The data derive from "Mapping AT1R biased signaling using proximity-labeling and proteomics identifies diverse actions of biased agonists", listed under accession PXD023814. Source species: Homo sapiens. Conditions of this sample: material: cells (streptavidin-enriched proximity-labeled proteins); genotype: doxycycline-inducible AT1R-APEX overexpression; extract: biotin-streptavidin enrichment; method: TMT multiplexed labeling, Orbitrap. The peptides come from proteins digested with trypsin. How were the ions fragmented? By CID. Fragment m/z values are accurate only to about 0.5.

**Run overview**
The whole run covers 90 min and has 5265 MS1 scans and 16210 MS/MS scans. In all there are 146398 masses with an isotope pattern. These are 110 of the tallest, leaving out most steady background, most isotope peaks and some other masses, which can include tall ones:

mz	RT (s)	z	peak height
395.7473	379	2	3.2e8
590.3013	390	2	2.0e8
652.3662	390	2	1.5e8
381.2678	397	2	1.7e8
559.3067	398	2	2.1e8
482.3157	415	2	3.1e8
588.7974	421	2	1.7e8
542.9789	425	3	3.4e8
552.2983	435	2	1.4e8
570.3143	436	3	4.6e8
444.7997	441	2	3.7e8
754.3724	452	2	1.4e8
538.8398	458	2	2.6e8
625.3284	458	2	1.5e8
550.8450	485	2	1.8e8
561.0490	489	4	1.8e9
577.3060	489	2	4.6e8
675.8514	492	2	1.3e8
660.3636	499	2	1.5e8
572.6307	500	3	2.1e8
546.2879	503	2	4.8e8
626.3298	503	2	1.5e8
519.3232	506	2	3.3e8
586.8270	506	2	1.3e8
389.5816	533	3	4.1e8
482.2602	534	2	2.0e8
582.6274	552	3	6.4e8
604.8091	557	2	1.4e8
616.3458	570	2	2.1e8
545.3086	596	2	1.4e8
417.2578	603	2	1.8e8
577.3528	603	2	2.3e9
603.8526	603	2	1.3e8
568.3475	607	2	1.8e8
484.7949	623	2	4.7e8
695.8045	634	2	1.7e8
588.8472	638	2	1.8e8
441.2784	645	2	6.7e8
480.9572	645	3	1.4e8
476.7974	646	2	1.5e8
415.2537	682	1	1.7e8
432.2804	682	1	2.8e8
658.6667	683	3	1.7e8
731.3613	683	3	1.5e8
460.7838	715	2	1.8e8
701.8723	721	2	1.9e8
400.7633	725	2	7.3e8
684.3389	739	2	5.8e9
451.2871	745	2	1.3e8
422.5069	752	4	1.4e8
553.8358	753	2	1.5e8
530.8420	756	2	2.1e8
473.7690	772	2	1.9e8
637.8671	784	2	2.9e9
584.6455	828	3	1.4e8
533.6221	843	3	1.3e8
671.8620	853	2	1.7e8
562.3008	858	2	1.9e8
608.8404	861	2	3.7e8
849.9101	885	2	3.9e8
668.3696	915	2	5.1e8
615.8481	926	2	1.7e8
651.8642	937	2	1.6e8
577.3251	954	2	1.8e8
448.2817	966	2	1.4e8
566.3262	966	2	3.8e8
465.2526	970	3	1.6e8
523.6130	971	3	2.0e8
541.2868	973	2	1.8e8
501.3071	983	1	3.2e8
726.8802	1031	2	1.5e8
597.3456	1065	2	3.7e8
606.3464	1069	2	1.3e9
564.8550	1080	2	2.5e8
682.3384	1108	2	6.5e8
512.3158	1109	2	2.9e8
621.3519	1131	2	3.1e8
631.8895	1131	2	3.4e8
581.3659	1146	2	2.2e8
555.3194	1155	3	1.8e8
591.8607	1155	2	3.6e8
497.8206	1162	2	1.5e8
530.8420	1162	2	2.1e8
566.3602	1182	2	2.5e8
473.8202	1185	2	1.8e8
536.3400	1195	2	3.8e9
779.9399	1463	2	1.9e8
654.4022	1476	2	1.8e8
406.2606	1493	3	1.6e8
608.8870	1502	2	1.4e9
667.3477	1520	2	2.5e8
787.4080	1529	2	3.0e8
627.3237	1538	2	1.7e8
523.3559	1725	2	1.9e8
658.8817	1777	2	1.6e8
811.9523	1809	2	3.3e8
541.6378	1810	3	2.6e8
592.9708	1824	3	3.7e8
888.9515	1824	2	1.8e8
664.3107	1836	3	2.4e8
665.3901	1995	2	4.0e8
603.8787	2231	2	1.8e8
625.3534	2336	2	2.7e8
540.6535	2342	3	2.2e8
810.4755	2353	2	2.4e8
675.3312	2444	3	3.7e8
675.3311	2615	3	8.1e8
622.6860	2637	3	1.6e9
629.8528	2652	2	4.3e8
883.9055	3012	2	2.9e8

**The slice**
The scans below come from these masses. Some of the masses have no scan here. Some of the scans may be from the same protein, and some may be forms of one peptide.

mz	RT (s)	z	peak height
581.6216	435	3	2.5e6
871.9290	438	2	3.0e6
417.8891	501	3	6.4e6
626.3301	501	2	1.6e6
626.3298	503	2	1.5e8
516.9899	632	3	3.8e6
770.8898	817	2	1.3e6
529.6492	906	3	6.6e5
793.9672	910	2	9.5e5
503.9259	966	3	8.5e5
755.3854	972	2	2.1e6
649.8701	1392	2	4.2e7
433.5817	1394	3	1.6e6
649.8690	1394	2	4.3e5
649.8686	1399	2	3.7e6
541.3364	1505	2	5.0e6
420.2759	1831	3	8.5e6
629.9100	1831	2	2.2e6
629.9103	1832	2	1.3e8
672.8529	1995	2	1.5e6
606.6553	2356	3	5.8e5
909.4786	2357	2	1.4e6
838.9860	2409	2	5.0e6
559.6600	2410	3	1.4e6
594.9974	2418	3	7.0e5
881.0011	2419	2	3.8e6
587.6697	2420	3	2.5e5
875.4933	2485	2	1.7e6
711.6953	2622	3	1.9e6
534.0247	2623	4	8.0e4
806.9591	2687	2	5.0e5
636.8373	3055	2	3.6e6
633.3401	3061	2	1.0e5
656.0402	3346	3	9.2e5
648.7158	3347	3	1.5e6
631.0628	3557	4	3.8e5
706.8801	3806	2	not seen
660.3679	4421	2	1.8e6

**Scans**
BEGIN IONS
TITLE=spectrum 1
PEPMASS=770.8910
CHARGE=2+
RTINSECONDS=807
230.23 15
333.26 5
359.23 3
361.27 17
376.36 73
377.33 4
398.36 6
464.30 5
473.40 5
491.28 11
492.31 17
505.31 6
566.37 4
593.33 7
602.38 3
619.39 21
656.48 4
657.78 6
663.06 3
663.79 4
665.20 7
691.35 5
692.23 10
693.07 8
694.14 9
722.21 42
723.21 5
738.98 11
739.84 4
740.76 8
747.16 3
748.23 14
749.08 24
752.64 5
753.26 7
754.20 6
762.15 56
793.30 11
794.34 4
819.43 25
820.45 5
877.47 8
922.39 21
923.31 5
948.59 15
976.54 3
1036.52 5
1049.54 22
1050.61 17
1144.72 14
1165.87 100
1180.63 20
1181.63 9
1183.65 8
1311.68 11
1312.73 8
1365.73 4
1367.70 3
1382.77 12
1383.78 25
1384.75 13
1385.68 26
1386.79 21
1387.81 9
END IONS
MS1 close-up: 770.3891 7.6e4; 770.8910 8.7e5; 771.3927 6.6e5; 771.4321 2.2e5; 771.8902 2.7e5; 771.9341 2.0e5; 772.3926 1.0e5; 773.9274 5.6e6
Suggested sequence: [TMT6plex]-MMTEAEQDK[TMT6plex]
Confidence: almost certain
Lower-ranked matches: none close
Source protein: Protein Niban 2 (NIBAN2, Q96TA1)
Fragment ions: 333.26 -> a1 | 359.23 -> y1-NH3 | 361.27 -> b1 | 376.36 -> y1 | 377.33 -> y1 M+1 | 464.30 -> a2 | 473.40 -> y2-H2O | 491.28 -> y2 | 492.31 -> b2 | 593.33 -> b3 | 602.38 -> y3-NH3 | 619.39 -> y3 | 722.21 -> b4 | 723.21 -> b4 M+1 | 748.23 -> y4 | 762.15 -> parent-H2O++ | 793.30 -> b5 | 794.34 -> b5 M+1 | 819.43 -> y5 | 820.45 -> y5 M+1 | 922.39 -> b6 | 923.31 -> b6 M+1 | 948.59 -> y6 | 1049.54 -> y7 | 1165.87 -> b8 | 1180.63 -> y8 | 1181.63 -> y8 M+1

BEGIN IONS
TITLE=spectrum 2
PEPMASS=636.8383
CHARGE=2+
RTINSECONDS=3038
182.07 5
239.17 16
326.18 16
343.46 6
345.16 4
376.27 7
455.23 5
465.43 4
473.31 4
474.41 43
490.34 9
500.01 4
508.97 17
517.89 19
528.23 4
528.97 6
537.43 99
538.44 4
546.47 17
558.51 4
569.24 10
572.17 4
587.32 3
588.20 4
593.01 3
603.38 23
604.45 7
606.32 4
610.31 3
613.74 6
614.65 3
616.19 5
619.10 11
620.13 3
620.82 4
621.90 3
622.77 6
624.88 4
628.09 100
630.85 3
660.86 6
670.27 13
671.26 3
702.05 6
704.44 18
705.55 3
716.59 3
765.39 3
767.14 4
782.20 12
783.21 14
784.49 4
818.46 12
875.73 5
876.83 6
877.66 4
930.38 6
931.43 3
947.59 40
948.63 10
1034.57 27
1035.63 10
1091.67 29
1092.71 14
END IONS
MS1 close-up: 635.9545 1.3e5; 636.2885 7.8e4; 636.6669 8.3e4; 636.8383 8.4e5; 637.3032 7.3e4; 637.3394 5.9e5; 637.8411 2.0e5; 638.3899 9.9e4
Suggested sequence: [TMT6plex]-LFLTNESGY
Confidence: about even
Lower-ranked matches: [TMT6plex]-LFITNESGY (about even)
I/L variants: identical fragment masses.
Source protein: Acetyl-CoA carboxylase 1 (ACACA, Q13085) (or a close relative)
Fragment ions (top candidate): 182.07 -> y1 | 239.17 -> y2 | 326.18 -> y3 | 455.23 -> y4 | 490.34 -> b2 | 569.24 -> y5 | 603.38 -> b3 | 604.45 -> b3 M+1 | 628.09 -> parent-H2O++ | 670.27 -> y6 | 671.26 -> y6 M+1 | 704.44 -> b4 | 705.55 -> b4 M+1 | 765.39 -> y7-H2O | 818.46 -> b5 | 930.38 -> y8 | 931.43 -> y8 M+1 | 947.59 -> b6 | 948.63 -> b6 M+1 | 1034.57 -> b7 | 1035.63 -> b7 M+1 | 1091.67 -> b8 | 1092.71 -> b8 M+1

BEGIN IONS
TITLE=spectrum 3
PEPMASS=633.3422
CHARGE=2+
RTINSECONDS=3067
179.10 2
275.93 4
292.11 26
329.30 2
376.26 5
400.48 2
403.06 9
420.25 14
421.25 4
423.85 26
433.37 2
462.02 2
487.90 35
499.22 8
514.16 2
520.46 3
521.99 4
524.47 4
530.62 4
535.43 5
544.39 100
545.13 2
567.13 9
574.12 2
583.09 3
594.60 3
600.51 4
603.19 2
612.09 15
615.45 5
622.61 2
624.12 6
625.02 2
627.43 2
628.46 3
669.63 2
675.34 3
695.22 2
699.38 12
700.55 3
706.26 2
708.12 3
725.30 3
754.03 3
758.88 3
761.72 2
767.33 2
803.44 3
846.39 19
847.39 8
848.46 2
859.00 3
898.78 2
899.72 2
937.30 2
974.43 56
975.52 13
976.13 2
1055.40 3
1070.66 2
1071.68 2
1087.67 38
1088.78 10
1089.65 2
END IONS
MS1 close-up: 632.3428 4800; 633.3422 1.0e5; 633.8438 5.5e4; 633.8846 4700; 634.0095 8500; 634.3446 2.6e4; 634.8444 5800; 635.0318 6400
Suggested sequence: [TMT6plex]-VAVEAFQIC[Carbamidomethyl]
Confidence: almost certain
Lower-ranked matches: none close
Source protein: DEP domain-containing protein 1B (DEPDC1B, Q8WUY9)
Fragment ions: 292.11 -> y2 | 403.06 -> y3-NH3 | 420.25 -> y3 | 421.25 -> y3 M+1 | 499.22 -> b3 | 567.13 -> y4 | 628.46 -> b4 | 699.38 -> b5 | 700.55 -> b5 M+1 | 846.39 -> b6 | 847.39 -> b6 M+1 | 937.30 -> y8 | 974.43 -> b7 | 975.52 -> b7 M+1 | 1087.67 -> b8 | 1088.78 -> b8 M+1

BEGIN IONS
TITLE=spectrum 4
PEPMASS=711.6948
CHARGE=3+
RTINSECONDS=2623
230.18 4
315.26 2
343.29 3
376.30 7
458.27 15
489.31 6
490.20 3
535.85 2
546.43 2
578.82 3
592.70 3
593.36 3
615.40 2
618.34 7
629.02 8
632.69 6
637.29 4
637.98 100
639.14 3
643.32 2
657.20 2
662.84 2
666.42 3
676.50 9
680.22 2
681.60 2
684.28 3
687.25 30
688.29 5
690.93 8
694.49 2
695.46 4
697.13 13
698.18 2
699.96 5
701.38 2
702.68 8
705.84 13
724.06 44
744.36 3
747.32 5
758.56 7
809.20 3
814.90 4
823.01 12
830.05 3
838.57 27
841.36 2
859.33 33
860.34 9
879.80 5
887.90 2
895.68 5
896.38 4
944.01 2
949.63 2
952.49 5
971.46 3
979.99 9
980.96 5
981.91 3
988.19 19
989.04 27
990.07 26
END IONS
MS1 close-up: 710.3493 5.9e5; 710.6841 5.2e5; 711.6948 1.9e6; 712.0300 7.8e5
Suggested sequence: [TMT6plex]-IDNDGDGFVTTEELK[TMT6plex] and a sodium ion in place of a proton (+21.982 Da), position not fixed by the fragments
Confidence: highly likely
Lower-ranked matches: none close
Source protein: Reticulocalbin-1 (RCN1, Q15293)
Fragment ions: 315.26 -> a1 | 343.29 -> b1 | 376.30 -> y1 | 458.27 -> b2 | 489.31 -> y2 | 490.20 -> y2 M+1 | 535.85 -> y7++ | 618.34 -> y3 | 629.02 -> y9-H2O++ | 637.98 -> y9++ | 687.25 -> b4 | 688.29 -> b4 M+1 | 695.46 -> y10++ | 705.84 -> parent-H2O+++ | 724.06 -> y11++ | 744.36 -> b5 | 823.01 -> b13++ | 838.57 -> y13++ | 841.36 -> b6-H2O | 859.33 -> b6 | 860.34 -> b6 M+1 | 971.46 -> y6

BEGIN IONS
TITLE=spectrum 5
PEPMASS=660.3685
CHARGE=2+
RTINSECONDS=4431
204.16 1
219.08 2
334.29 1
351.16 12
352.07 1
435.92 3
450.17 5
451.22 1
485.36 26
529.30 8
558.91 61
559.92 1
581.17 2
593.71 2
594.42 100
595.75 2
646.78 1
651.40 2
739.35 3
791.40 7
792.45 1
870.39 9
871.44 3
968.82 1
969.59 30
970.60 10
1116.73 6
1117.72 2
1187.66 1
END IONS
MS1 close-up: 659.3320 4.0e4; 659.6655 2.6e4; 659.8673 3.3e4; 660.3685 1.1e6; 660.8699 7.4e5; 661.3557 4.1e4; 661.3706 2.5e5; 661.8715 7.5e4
Suggested sequence: [TMT6plex]-EGLPLMVFAN
Confidence: almost certain
Lower-ranked matches: none close
Source protein: Acetyl-CoA carboxylase 1 (ACACA, Q13085)
Fragment ions: 204.16 -> y2 | 351.16 -> y3 | 352.07 -> y3 M+1 | 450.17 -> y4 | 451.22 -> y4 M+1 | 529.30 -> b3 | 739.35 -> b5 | 791.40 -> y7 | 792.45 -> y7 M+1 | 870.39 -> b6 | 871.44 -> b6 M+1 | 969.59 -> b7 | 970.60 -> b7 M+1 | 1116.73 -> b8 | 1117.72 -> b8 M+1 | 1187.66 -> b9

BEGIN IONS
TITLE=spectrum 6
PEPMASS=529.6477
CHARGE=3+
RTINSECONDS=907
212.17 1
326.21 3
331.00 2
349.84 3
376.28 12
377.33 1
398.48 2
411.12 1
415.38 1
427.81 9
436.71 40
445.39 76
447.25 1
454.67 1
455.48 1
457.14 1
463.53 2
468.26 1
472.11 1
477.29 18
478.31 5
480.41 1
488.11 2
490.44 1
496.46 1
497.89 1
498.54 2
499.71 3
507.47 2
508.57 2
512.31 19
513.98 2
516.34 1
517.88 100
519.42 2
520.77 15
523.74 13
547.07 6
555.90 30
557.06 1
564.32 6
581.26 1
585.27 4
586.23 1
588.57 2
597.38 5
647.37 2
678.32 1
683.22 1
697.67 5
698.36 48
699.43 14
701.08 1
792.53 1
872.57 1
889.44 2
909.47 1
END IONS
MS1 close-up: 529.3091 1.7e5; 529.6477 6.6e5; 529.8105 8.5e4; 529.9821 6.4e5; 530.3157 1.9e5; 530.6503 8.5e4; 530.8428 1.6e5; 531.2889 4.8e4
Suggested sequence: [TMT6plex]-QVAGLPNNSTK[TMT6plex]
Confidence: almost certain
Lower-ranked matches: none close
Source protein: Rho GTPase-activating protein 12 (ARHGAP12, Q8IWW6)
Fragment ions: 349.84 -> b5++ | 376.28 -> y1 | 377.33 -> y1 M+1 | 436.71 -> y6-H2O++ or y6-NH3++ | 445.39 -> y6++ | 477.29 -> y2 | 478.31 -> y2 M+1 | 512.31 -> b8++ | 523.74 -> parent-H2O+++ | 555.90 -> b9++ | 564.32 -> y3 | 585.27 -> b4 | 586.23 -> b4 M+1 | 597.38 -> b10-H2O++ | 698.36 -> b5 | 699.43 -> b5 M+1

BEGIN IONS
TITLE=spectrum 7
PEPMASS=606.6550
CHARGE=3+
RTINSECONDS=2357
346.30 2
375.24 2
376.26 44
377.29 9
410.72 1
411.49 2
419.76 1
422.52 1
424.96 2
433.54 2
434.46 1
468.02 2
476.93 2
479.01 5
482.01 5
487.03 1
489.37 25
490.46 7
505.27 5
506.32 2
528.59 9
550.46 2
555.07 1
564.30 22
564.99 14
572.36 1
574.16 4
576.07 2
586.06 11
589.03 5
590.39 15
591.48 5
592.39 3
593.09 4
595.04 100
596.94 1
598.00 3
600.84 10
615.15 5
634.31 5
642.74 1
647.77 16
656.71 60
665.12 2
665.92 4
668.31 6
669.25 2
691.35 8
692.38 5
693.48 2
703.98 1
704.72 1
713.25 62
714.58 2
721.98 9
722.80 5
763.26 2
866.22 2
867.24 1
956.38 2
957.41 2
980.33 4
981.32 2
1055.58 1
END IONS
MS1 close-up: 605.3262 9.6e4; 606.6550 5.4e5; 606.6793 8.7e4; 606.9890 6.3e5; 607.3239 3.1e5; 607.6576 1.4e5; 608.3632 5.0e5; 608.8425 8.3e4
Suggested sequence: [TMT6plex]-DYC[Carbamidomethyl]PTNFTTLK[TMT6plex]
Confidence: almost certain
Lower-ranked matches: none close
Source protein: SH3 domain-binding protein 4 (SH3BP4, Q9P0V3)
Fragment ions: 346.30 -> y4++ | 376.26 -> y1 | 377.29 -> y1 M+1 | 489.37 -> y2 | 490.46 -> y2 M+1 | 564.30 -> b7++ | 590.39 -> y3 | 591.48 -> y3 M+1 | 600.84 -> parent-H2O+++ | 668.31 -> b3 | 669.25 -> b3 M+1 | 691.35 -> y4 | 692.38 -> y4 M+1 | 721.98 -> b10++ | 980.33 -> b6 | 981.32 -> b6 M+1

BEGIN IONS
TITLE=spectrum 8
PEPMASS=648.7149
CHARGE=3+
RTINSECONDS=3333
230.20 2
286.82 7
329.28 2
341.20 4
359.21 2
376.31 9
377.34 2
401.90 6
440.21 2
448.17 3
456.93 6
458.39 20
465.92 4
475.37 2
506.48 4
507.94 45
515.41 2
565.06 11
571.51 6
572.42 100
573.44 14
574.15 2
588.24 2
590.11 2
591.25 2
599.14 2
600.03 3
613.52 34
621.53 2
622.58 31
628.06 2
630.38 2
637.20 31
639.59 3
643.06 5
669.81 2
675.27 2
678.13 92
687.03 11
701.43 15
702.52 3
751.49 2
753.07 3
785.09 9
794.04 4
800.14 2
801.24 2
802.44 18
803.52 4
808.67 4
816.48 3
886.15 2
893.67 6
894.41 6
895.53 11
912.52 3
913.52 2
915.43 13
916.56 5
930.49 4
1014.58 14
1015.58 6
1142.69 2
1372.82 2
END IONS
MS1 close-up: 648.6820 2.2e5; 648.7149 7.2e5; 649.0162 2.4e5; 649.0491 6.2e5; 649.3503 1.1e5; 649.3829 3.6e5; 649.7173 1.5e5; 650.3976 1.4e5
Suggested sequence: [TMT6plex]-AMLDAALVQTEPVK[TMT6plex]
Confidence: almost certain
Lower-ranked matches: none close
Source protein: Pleckstrin homology domain-containing family A member 5 (PLEKHA5, Q9HAU0)
Fragment ions: 286.82 -> y3++ | 359.21 -> y1-NH3 | 376.31 -> y1 | 377.34 -> y1 M+1 | 458.39 -> b7++ | 465.92 -> y6++ | 475.37 -> y2 | 506.48 -> y7-H2O++ | 507.94 -> b8++ | 572.42 -> y3 | 573.44 -> y3 M+1 | 613.52 -> b10-H2O++ | 622.58 -> b10++ | 678.13 -> b11-H2O++ | 687.03 -> b11++ | 701.43 -> y4 | 702.52 -> y4 M+1 | 785.09 -> b13++ | 802.44 -> y5 or b6 | 912.52 -> y6-H2O | 913.52 -> y6-H2O M+1 | 915.43 -> b7 | 916.56 -> b7 M+1 | 930.49 -> y6 | 1014.58 -> b8 | 1015.58 -> b8 M+1 | 1372.82 -> b11

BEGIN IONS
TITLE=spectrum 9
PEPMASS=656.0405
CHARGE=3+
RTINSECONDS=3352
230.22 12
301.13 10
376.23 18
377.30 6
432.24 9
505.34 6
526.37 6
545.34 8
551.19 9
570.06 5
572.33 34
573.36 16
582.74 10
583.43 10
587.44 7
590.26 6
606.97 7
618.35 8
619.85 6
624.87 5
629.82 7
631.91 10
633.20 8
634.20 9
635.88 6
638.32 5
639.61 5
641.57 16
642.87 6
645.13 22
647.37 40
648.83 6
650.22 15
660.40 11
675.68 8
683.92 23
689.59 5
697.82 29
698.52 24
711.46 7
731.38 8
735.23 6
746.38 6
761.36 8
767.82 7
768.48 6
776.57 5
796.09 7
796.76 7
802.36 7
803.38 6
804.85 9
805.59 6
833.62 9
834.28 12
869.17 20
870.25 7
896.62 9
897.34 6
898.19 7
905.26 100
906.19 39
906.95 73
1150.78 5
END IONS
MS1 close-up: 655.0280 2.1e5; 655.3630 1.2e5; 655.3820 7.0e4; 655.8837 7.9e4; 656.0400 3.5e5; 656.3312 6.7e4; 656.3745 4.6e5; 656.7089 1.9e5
Compared with scan 8, the neutral mass is about 21.98 Da heavier. Shared peaks include that scan's y1 and y3. Shifted by that mass, divided by the ion's charge: scan 8's b11++ to 697.82, b13++ to 796.09.
Suggested sequence: [TMT6plex]-AMLDAALVQTEPVK[TMT6plex] and a sodium ion in place of a proton (+21.982 Da), position not fixed by the fragments
Confidence: highly likely
Lower-ranked matches: none close
Source protein: Pleckstrin homology domain-containing family A member 5 (PLEKHA5, Q9HAU0)
Fragment ions: 301.13 -> b1 | 376.23 -> y1 | 377.30 -> y1 M+1 | 432.24 -> b2 | 526.37 -> y7++ | 545.34 -> b3 | 572.33 -> y3 | 573.36 -> y3 M+1 | 582.74 -> y8++ | 618.35 -> y9++ | 650.22 -> parent-H2O+++ | 660.40 -> b4 | 697.82 -> b11++ | 711.46 -> y11++ | 731.38 -> b5 | 746.38 -> b12++ | 767.82 -> y12++ | 796.09 -> b13++ | 802.36 -> b6 | 833.62 -> y13++

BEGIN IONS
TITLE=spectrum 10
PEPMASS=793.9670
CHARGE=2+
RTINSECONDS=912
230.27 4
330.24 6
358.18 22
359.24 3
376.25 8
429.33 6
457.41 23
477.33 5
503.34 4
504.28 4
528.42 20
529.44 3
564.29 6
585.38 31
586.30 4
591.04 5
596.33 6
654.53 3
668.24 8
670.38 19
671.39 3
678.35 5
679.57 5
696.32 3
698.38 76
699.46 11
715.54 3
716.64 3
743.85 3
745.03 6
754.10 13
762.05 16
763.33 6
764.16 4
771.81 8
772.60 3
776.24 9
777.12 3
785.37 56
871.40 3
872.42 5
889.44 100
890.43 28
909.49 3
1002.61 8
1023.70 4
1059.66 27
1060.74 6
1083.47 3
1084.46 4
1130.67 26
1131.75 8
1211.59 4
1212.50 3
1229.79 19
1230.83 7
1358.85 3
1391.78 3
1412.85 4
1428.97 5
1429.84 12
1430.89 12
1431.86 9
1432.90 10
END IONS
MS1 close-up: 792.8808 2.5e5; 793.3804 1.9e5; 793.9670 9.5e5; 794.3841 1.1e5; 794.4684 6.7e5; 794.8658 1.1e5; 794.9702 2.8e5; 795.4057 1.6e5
The same neutral mass as scan 6, in a different charge state and at about the same time. Shared peaks include that scan's b4, b5, y1, y2 and y3.
Suggested sequence: [TMT6plex]-QVAGLPNNSTK[TMT6plex]
Confidence: almost certain
Lower-ranked matches: none close
Source protein: Rho GTPase-activating protein 12 (ARHGAP12, Q8IWW6)
Fragment ions: 330.24 -> a1 | 358.18 -> b1 | 376.25 -> y1 | 429.33 -> a2 | 457.41 -> b2 | 477.33 -> y2 | 528.42 -> b3 | 529.44 -> b3 M+1 | 564.29 -> y3 | 585.38 -> b4 | 586.30 -> b4 M+1 | 670.38 -> a5 | 678.35 -> y4 | 698.38 -> b5 | 699.46 -> b5 M+1 | 785.37 -> parent-H2O++ | 871.40 -> y6-H2O | 872.42 -> y6-NH3 | 889.44 -> y6 | 890.43 -> y6 M+1 | 909.49 -> b7 | 1002.61 -> y7 | 1023.70 -> b8 | 1059.66 -> y8 | 1060.74 -> y8 M+1 | 1130.67 -> y9 | 1131.75 -> y9 M+1 | 1229.79 -> y10 | 1230.83 -> y10 M+1

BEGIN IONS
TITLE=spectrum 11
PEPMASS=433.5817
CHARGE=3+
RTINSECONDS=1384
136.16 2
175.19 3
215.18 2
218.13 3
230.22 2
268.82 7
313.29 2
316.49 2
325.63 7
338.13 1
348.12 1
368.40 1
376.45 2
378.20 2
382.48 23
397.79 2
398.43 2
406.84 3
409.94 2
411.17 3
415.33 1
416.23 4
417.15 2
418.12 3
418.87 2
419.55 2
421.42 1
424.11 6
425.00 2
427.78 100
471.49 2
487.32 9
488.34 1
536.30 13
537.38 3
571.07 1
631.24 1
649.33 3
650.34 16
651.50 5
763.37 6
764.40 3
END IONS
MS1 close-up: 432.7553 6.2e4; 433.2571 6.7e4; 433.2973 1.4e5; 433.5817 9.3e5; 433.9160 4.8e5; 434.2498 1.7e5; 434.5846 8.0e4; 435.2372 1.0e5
Suggested sequence: [TMT6plex]-GTVYLTPYR
Confidence: almost certain
Lower-ranked matches: none close
Source protein: WW domain-binding protein 2 (WBP2, Q969T9)
Fragment ions: 175.19 -> y1 | 218.13 -> y3++ | 268.82 -> y4++ | 382.48 -> b5++ | 406.84 -> y6++ | 427.78 -> parent-H2O+++ | 487.32 -> b3 | 488.34 -> b3 M+1 | 536.30 -> y4 | 537.38 -> y4 M+1 | 649.33 -> y5 | 650.34 -> b4 | 651.50 -> b4 M+1 | 763.37 -> b5 | 764.40 -> b5 M+1

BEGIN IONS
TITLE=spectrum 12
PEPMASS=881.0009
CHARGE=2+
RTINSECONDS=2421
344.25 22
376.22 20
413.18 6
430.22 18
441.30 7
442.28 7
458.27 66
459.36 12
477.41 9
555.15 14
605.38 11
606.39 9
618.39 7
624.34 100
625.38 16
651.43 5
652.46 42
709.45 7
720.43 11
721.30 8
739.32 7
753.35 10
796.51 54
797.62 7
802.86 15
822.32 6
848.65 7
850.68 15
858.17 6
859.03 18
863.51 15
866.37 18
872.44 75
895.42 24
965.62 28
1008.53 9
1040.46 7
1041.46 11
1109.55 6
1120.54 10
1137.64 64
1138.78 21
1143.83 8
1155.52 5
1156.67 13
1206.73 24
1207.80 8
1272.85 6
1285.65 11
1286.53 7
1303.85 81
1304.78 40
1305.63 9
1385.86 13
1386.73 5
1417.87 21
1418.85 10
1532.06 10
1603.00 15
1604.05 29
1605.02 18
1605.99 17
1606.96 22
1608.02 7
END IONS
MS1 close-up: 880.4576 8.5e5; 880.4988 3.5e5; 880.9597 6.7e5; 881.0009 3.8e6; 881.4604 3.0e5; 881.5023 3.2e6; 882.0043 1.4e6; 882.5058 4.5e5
Suggested sequence: [TMT6plex]-NNPPTLVGDFTK[TMT6plex]
Confidence: almost certain
Lower-ranked matches: none close
Source protein: Serine/threonine-protein kinase 26 (STK26, Q9P289)
Fragment ions: 344.25 -> b1 | 376.22 -> y1 | 430.22 -> a2 | 441.30 -> b2-NH3 | 458.27 -> b2 | 477.41 -> y2 | 624.34 -> y3 | 625.38 -> y3 M+1 | 652.46 -> b4 or y10++ | 709.45 -> y11++ | 739.32 -> y4 | 753.35 -> b5 | 796.51 -> y5 | 797.62 -> y5 M+1 | 848.65 -> b6-H2O | 872.44 -> parent-H2O++ | 895.42 -> y6 | 965.62 -> b7 | 1008.53 -> y7 | 1120.54 -> b9-NH3 | 1137.64 -> b9 | 1138.78 -> b9 M+1 | 1206.73 -> y9 | 1207.80 -> y9 M+1 | 1303.85 -> y10 | 1304.78 -> y10 M+1 | 1385.86 -> b11 | 1386.73 -> b11 M+1 | 1417.87 -> y11 | 1418.85 -> y11 M+1

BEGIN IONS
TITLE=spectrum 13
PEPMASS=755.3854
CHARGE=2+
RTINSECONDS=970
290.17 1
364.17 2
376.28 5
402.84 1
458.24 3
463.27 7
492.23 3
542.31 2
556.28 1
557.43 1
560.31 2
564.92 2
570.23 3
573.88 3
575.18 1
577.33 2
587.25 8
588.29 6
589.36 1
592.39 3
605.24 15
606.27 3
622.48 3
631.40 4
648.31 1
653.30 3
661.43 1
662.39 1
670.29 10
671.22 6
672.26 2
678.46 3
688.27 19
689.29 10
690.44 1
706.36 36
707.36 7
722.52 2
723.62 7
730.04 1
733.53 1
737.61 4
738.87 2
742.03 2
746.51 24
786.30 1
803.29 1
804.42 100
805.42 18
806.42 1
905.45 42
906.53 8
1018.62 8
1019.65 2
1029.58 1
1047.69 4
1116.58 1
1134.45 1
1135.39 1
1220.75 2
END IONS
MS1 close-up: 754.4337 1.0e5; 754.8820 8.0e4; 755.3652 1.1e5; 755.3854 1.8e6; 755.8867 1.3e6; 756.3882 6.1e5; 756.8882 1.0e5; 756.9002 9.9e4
Suggested sequence: TFDQLTPDESK[TMT6plex]
Confidence: almost certain
Lower-ranked matches: none close
Source protein: Reticulocalbin-1 (RCN1, Q15293)
Fragment ions: 364.17 -> b3 | 376.28 -> y1 | 463.27 -> y2 | 492.23 -> b4 | 573.88 -> y8++ | 577.33 -> a5 | 587.25 -> b5-H2O | 592.39 -> y3 | 605.24 -> b5 | 606.27 -> b5 M+1 | 631.40 -> y9++ | 688.27 -> b6-H2O | 706.36 -> b6 | 707.36 -> y4 | 746.51 -> parent-H2O++ | 804.42 -> y5 | 805.42 -> y5 M+1 | 905.45 -> y6 | 906.53 -> y6 M+1 | 1018.62 -> y7 | 1019.65 -> y7 M+1

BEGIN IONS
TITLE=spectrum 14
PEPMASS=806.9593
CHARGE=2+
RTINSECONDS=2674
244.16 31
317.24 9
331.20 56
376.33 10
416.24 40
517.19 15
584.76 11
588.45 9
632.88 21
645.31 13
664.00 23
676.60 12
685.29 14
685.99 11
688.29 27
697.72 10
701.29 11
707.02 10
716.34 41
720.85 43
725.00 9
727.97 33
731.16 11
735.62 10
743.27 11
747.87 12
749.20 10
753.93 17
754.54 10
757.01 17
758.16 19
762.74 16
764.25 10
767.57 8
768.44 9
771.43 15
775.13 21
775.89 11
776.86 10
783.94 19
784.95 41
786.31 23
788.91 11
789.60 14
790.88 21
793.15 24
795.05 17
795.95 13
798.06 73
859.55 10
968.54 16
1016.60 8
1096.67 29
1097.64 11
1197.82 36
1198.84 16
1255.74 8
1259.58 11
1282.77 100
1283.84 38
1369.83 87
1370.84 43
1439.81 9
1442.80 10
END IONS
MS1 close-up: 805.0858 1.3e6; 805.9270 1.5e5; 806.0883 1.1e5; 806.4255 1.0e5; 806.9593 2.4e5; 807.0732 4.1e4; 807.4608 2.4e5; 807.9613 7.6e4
Suggested sequence: [TMT6plex]-SVPAGLTLQSVSPQ
Confidence: almost certain
Lower-ranked matches: none close
Source protein: Pleckstrin homology domain-containing family A member 5 (PLEKHA5, Q9HAU0)
Fragment ions: 244.16 -> y2 | 317.24 -> b1 | 331.20 -> y3 | 416.24 -> b2 | 517.19 -> y5 | 645.31 -> y6 | 754.54 -> b6 | 798.06 -> parent-H2O++ | 859.55 -> y8 | 968.54 -> b8 | 1096.67 -> b9 | 1097.64 -> b9 M+1 | 1197.82 -> y12 | 1198.84 -> y12 M+1 | 1282.77 -> b11 | 1283.84 -> b11 M+1 | 1369.83 -> b12 | 1370.84 -> b12 M+1

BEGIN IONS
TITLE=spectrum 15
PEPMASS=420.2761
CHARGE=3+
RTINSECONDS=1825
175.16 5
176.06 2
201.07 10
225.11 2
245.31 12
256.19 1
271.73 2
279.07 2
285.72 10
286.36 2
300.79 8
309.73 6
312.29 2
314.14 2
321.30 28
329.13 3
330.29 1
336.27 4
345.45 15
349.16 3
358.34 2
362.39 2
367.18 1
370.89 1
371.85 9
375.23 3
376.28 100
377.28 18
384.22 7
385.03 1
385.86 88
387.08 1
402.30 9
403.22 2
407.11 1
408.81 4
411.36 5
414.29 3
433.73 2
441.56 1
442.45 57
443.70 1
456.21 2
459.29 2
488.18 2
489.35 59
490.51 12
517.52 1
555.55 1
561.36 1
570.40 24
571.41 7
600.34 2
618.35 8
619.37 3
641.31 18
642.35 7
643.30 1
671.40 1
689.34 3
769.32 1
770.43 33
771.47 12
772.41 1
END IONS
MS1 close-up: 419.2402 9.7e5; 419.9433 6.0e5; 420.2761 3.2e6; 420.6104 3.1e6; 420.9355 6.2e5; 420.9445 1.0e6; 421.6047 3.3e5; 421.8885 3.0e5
Suggested sequence: [TMT6plex]-VLQAELK[TMT6plex]
Confidence: almost certain
Lower-ranked matches: none close
Source protein: Acetyl-CoA carboxylase 1 (ACACA, Q13085)
Fragment ions: 245.31 -> y2++ | 285.72 -> b3++ | 309.73 -> y3++ | 321.30 -> b4++ | 329.13 -> b1 | 336.27 -> y4-H2O++ | 345.45 -> y4++ | 376.28 -> y1 | 377.28 -> y1 M+1 | 385.86 -> b5++ | 442.45 -> b6++ | 489.35 -> y2 | 490.51 -> y2 M+1 | 570.40 -> b3 | 571.41 -> b3 M+1 | 618.35 -> y3 | 619.37 -> y3 M+1 | 641.31 -> b4 | 642.35 -> b4 M+1 | 689.34 -> y4 | 770.43 -> b5 | 771.47 -> b5 M+1

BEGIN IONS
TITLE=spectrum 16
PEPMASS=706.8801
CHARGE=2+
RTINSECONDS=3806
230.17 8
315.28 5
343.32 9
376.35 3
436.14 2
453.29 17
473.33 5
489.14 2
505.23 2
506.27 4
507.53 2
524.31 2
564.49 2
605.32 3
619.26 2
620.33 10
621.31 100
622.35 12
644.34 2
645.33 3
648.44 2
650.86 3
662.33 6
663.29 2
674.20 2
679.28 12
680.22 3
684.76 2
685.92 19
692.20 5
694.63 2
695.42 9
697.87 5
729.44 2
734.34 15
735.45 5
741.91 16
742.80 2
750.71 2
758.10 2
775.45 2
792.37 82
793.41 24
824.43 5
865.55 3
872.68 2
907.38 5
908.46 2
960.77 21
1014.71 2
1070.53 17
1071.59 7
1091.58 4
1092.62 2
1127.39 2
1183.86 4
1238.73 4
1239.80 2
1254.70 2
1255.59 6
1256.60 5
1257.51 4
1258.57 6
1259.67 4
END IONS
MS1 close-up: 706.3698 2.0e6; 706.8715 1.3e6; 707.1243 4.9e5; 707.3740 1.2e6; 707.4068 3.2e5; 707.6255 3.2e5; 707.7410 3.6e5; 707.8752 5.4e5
Suggested sequence: [TMT6plex]-IYDIPEMFR
Confidence: highly likely
Lower-ranked matches: none close
Source protein: Acetyl-CoA carboxylase 1 (ACACA, Q13085)
Fragment ions: 315.28 -> a1 | 343.32 -> b1 | 453.29 -> y3 | 506.27 -> b2 | 621.31 -> b3 | 622.35 -> b3 M+1 | 662.33 -> y5-NH3 | 663.29 -> y5-NH3 M+1 | 679.28 -> y5 | 680.22 -> y5 M+1 | 697.87 -> parent-H2O++ | 734.34 -> b4 | 735.45 -> b4 M+1 | 775.45 -> y6-NH3 | 792.37 -> y6 | 793.41 -> y6 M+1 | 907.38 -> y7 | 908.46 -> y7 M+1 | 960.77 -> b6 | 1070.53 -> y8 | 1071.59 -> y8 M+1 | 1091.58 -> b7 | 1092.62 -> b7 M+1 | 1238.73 -> b8 | 1239.80 -> b8 M+1

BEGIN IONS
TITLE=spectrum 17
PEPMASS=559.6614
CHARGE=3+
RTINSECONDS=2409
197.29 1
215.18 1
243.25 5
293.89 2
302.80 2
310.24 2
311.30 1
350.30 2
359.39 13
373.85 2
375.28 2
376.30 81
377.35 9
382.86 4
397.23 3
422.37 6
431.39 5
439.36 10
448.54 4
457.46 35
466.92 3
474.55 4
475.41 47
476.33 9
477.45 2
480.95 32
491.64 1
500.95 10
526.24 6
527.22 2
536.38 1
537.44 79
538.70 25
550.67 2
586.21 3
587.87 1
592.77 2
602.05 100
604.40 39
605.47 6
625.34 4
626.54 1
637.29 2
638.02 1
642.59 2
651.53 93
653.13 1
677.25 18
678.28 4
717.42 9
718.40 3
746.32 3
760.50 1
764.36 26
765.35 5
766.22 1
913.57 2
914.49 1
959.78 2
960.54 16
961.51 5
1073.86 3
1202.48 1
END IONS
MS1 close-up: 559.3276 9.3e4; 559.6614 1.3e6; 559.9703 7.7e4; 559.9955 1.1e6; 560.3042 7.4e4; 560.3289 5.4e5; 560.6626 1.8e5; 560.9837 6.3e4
Suggested sequence: [TMT6plex]-SC[Carbamidomethyl]SISPVLEVK[TMT6plex]
Confidence: almost certain
Lower-ranked matches: none close
Source protein: SH3 domain-binding protein 4 (SH3BP4, Q9P0V3)
Fragment ions: 359.39 -> y4++ | 373.85 -> b5-H2O++ | 376.30 -> y1 | 377.35 -> y1 M+1 | 382.86 -> b5++ | 422.37 -> b6-H2O++ | 431.39 -> b6++ | 457.46 -> y6++ | 475.41 -> y2 | 476.33 -> y2 M+1 | 480.95 -> b7++ | 500.95 -> y7++ | 537.44 -> b8++ | 602.05 -> b9++ | 604.40 -> y3 | 605.47 -> y3 M+1 | 642.59 -> b10-H2O++ | 651.53 -> b10++ | 677.25 -> b4 | 678.28 -> b4 M+1 | 717.42 -> y4 | 718.40 -> y4 M+1 | 746.32 -> b5-H2O | 764.36 -> b5 | 765.35 -> b5 M+1 | 913.57 -> y6 | 914.49 -> y6 M+1 | 960.54 -> b7 | 961.51 -> b7 M+1

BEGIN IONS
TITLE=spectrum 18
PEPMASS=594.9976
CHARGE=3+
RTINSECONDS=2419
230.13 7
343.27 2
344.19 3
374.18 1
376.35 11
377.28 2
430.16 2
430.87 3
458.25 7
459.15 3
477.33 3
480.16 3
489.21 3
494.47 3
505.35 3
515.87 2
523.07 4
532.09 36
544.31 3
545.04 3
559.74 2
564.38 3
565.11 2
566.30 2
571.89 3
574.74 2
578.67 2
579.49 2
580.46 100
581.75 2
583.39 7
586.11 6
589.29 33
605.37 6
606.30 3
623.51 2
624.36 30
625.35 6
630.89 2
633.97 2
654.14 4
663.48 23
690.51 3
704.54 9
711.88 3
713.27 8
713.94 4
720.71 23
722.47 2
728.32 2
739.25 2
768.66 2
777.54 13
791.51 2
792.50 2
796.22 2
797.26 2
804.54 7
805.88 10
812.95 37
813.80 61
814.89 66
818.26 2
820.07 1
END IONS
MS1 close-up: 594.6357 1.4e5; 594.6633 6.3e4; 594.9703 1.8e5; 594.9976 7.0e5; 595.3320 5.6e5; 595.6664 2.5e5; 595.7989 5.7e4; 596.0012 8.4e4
Relative to scan 12, the neutral mass is about 21.98 Da heavier. Recurring here: that scan's b1, b2, y1, y2 and y3. Shifted by that mass, divided by the ion's charge: that scan's y5 to 818.26, y11++ to 720.71.
Suggested sequence: [TMT6plex]-NNPPTLVGDFTK[TMT6plex] and a sodium ion in place of a proton (+21.982 Da), position not fixed by the fragments
Confidence: highly likely
Lower-ranked matches: none close
Source protein: Serine/threonine-protein kinase 26 (STK26, Q9P289)
Fragment ions: 344.19 -> b1 | 376.35 -> y1 | 377.28 -> y1 M+1 | 458.25 -> b2 | 477.33 -> y2 | 515.87 -> y7++ | 580.46 -> b9++ | 589.29 -> parent-H2O+++ | 624.36 -> y3 | 625.35 -> y3 M+1 | 663.48 -> y10++ | 704.54 -> b11++ | 720.71 -> y11++ | 818.26 -> y5

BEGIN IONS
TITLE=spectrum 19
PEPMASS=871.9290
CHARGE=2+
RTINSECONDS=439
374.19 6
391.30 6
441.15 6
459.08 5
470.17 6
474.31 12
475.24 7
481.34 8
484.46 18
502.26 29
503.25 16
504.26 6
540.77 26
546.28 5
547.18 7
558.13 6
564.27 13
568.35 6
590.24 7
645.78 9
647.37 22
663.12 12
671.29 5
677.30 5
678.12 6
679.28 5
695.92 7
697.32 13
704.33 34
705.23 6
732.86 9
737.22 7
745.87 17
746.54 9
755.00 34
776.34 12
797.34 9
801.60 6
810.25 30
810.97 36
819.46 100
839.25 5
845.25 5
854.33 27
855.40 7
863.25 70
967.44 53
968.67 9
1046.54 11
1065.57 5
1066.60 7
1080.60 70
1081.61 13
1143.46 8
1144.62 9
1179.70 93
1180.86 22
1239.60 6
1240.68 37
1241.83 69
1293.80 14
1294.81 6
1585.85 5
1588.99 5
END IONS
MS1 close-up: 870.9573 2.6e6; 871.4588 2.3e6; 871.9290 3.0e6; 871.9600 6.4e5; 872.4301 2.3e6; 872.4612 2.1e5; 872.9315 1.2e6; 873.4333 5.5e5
Suggested sequence: [TMT6plex]-NHSEGGGVIVNNTES
Confidence: almost certain
Lower-ranked matches: none close
Source protein: WW domain-binding protein 2 (WBP2, Q969T9)
Fragment ions: 481.34 -> b2 | 484.46 -> b8++ | 540.77 -> b9++ | 546.28 -> y5-H2O | 547.18 -> y5-NH3 | 564.27 -> y5 | 568.35 -> b3 | 647.37 -> b11++ | 663.12 -> y6 | 697.32 -> b4 | 704.33 -> b12++ | 737.22 -> b5-NH3 | 755.00 -> b13++ | 776.34 -> y7 | 819.46 -> b14++ | 863.25 -> parent-H2O++ | 967.44 -> b8 | 1046.54 -> y11 | 1080.60 -> b9 | 1081.61 -> b9 M+1 | 1179.70 -> b10 | 1180.86 -> b10 M+1 | 1293.80 -> b11 | 1294.81 -> b11 M+1

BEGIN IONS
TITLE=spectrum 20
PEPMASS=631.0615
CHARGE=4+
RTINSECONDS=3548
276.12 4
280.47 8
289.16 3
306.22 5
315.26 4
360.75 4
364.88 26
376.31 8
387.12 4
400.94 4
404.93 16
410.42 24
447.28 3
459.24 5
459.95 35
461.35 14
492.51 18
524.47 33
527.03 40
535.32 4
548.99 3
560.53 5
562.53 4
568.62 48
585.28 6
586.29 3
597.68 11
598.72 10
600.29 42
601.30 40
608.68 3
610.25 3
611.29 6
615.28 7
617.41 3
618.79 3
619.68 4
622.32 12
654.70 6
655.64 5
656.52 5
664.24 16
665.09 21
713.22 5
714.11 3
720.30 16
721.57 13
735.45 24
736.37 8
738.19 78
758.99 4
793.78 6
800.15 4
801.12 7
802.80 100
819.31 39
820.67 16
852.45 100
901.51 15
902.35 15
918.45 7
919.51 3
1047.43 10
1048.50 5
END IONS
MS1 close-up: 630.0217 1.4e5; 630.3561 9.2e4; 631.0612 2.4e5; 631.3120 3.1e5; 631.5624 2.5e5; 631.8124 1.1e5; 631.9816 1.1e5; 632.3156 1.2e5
Suggested sequence: [TMT6plex]-DNTC[Carbamidomethyl]VVEFQFMLPTSHPNR
Confidence: almost certain
Lower-ranked matches: none close
Source protein: Acetyl-CoA carboxylase 1 (ACACA, Q13085)
Fragment ions: 289.16 -> y2 | 404.93 -> y7++ | 410.42 -> b5++ | 459.24 -> b2 | 459.95 -> b6++ | 461.35 -> y8++ | 492.51 -> y12+++ | 524.47 -> b7++ | 527.03 -> y9++ | 568.62 -> y14+++ | 600.29 -> y10++ | 610.25 -> y5 | 664.24 -> y11++ | 720.30 -> b4 | 735.45 -> b10++ | 738.19 -> y12++ | 802.80 -> y13++ | 819.31 -> b5 | 901.51 -> y15++ or b6-NH3 | 918.45 -> b6 | 919.51 -> b6 M+1 | 1047.43 -> b7 | 1048.50 -> b7 M+1

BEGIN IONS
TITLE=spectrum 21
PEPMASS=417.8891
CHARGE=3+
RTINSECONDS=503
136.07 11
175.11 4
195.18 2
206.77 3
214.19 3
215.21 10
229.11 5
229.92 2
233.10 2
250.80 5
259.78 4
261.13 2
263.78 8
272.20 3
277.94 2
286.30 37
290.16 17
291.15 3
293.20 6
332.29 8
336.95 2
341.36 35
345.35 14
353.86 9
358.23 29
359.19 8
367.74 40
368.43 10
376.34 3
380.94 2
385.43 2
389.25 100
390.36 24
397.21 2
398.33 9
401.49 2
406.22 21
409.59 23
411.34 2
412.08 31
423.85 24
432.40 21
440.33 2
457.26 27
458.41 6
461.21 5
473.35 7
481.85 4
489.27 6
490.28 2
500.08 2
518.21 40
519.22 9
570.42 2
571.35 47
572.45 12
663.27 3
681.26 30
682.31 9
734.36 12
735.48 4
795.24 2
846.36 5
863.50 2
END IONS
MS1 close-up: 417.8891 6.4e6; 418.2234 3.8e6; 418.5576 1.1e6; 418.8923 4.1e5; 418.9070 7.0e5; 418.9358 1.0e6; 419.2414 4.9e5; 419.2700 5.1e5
Suggested sequence: [TMT6plex]-QVNYEVDR
Confidence: almost certain
Lower-ranked matches: none close
Source protein: Acetyl-CoA carboxylase 1 (ACACA, Q13085)
Fragment ions: 136.07 -> imm. Y | 175.11 -> y1 | 259.78 -> y4++ | 272.20 -> y2-H2O | 286.30 -> b3++ | 290.16 -> y2 | 341.36 -> y5++ | 358.23 -> b1 | 359.19 -> b1 M+1 | 367.74 -> b4++ | 389.25 -> y3 | 390.36 -> y3 M+1 | 398.33 -> y6++ | 412.08 -> parent-H2O+++ | 432.40 -> b5++ | 457.26 -> b2 | 458.41 -> b2 M+1 | 481.85 -> b6++ | 518.21 -> y4 | 519.22 -> y4 M+1 | 571.35 -> b3 | 572.45 -> b3 M+1 | 663.27 -> y5-H2O | 681.26 -> y5 | 682.31 -> y5 M+1 | 734.36 -> b4 | 735.48 -> b4 M+1 | 846.36 -> b5-NH3 | 863.50 -> b5

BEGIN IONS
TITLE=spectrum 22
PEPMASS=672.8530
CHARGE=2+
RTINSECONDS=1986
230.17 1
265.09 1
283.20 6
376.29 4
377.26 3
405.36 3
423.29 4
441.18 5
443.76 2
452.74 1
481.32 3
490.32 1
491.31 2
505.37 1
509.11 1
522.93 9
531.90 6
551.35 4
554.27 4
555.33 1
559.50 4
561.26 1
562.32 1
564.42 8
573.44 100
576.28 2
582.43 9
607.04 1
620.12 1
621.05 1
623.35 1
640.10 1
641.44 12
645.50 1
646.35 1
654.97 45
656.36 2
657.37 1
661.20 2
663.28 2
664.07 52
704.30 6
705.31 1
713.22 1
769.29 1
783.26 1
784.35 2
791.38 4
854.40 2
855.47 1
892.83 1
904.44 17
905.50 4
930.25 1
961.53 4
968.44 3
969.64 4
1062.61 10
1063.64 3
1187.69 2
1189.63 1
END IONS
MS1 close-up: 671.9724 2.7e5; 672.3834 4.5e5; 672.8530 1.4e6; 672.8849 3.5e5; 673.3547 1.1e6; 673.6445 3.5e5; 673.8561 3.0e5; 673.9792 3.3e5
Suggested sequence: [TMT6plex]-FQAQSLGTTY
Confidence: almost certain
Lower-ranked matches: none close
Source protein: Acetyl-CoA carboxylase 1 (ACACA, Q13085)
Fragment ions: 283.20 -> y2 | 377.26 -> b1 | 423.29 -> y4-H2O | 441.18 -> y4 | 554.27 -> y5 | 555.33 -> y5 M+1 | 641.44 -> y6 | 664.07 -> parent-H2O++ | 704.30 -> b4 | 705.31 -> b4 M+1 | 791.38 -> b5 | 904.44 -> b6 | 905.50 -> b6 M+1 | 961.53 -> b7 | 968.44 -> y9 | 1062.61 -> b8 | 1063.64 -> b8 M+1

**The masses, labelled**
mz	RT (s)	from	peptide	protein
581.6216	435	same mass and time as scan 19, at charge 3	[TMT6plex]-NHSEGGGVIVNNTES	WBP2
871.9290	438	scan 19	[TMT6plex]-NHSEGGGVIVNNTES	WBP2
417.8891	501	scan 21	[TMT6plex]-QVNYEVDR	ACACA
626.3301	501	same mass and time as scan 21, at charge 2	[TMT6plex]-QVNYEVDR	ACACA
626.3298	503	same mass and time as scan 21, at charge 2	[TMT6plex]-QVNYEVDR	ACACA
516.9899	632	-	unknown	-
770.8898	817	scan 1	[TMT6plex]-MMTEAEQDK[TMT6plex]	NIBAN2
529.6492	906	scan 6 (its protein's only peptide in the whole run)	[TMT6plex]-QVAGLPNNSTK[TMT6plex]	ARHGAP12 (rests on one peptide)
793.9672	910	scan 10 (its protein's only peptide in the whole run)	[TMT6plex]-QVAGLPNNSTK[TMT6plex]	ARHGAP12 (rests on one peptide)
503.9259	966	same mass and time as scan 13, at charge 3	TFDQLTPDESK[TMT6plex]	RCN1
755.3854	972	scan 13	TFDQLTPDESK[TMT6plex]	RCN1
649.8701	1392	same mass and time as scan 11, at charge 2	[TMT6plex]-GTVYLTPYR	WBP2
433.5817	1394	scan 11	[TMT6plex]-GTVYLTPYR	WBP2
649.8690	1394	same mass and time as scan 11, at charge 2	[TMT6plex]-GTVYLTPYR	WBP2
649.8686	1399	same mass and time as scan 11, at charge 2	[TMT6plex]-GTVYLTPYR	WBP2
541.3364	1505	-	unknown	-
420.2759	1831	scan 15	[TMT6plex]-VLQAELK[TMT6plex]	ACACA
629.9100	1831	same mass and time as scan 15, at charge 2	[TMT6plex]-VLQAELK[TMT6plex]	ACACA
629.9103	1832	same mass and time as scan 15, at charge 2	[TMT6plex]-VLQAELK[TMT6plex]	ACACA
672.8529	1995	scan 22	[TMT6plex]-FQAQSLGTTY	ACACA
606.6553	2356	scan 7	[TMT6plex]-DYC[Carbamidomethyl]PTNFTTLK[TMT6plex]	SH3BP4
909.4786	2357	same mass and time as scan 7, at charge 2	[TMT6plex]-DYC[Carbamidomethyl]PTNFTTLK[TMT6plex]	SH3BP4
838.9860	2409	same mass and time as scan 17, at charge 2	[TMT6plex]-SC[Carbamidomethyl]SISPVLEVK[TMT6plex]	SH3BP4
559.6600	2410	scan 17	[TMT6plex]-SC[Carbamidomethyl]SISPVLEVK[TMT6plex]	SH3BP4
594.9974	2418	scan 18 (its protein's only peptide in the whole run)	[TMT6plex]-NNPPTLVGDFTK[TMT6plex] with a sodium ion in place of a proton (+21.982 Da) (unlocalised)	STK26 (rests on one peptide)
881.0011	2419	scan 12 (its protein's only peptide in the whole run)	[TMT6plex]-NNPPTLVGDFTK[TMT6plex]	STK26 (rests on one peptide)
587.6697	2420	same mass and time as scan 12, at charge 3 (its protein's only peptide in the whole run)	[TMT6plex]-NNPPTLVGDFTK[TMT6plex]	STK26 (rests on one peptide)
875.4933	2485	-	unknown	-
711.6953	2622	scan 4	[TMT6plex]-IDNDGDGFVTTEELK[TMT6plex] plus a sodium ion in place of a proton (+21.982 Da), site not determined	RCN1
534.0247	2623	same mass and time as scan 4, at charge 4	[TMT6plex]-IDNDGDGFVTTEELK[TMT6plex] with a sodium ion in place of a proton (+21.982 Da) (unlocalised)	RCN1
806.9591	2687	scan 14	[TMT6plex]-SVPAGLTLQSVSPQ	PLEKHA5
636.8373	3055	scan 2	[TMT6plex]-LFLTNESGY (I or L uncertain)	ACACA (or a close relative)
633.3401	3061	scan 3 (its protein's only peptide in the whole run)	[TMT6plex]-VAVEAFQIC[Carbamidomethyl]	DEPDC1B (rests on one peptide)
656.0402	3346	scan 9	[TMT6plex]-AMLDAALVQTEPVK[TMT6plex] with a sodium ion in place of a proton (+21.982 Da); the site is not settled	PLEKHA5
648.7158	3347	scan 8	[TMT6plex]-AMLDAALVQTEPVK[TMT6plex]	PLEKHA5
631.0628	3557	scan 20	[TMT6plex]-DNTC[Carbamidomethyl]VVEFQFMLPTSHPNR	ACACA
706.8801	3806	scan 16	[TMT6plex]-IYDIPEMFR	ACACA
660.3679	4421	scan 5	[TMT6plex]-EGLPLMVFAN	ACACA

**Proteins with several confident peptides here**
- Scans 2, 5, 15, 16, 20, 21 and 22: 7 peptides of Acetyl-CoA carboxylase 1 (ACACA, Q13085). These scans cover residues 1173-1191, 1339-1346, 1508-1514, 1530-1538, 1588-1606 and 2036-2045 of its 2346 residues. 1 of the peptides could also come from a close relative.
- Scans 4 and 13: 2 peptides of Reticulocalbin-1 (RCN1, Q15293). These scans cover residues 71-81 and 91-105 of its 331 residues.
- Scans 7 and 17: 2 peptides of SH3 domain-binding protein 4 (SH3BP4, Q9P0V3). These scans cover residues 65-75 and 371-381 of its 963 residues.
- Scans 8, 9 and 14: 2 peptides of Pleckstrin homology domain-containing family A member 5 (PLEKHA5, Q9HAU0). These scans cover residues 262-275 and 596-609 of its 1116 residues.
- Scans 11 and 19: 2 peptides of WW domain-binding protein 2 (WBP2, Q969T9). These scans cover residues 6-20 and 48-56 of its 261 residues.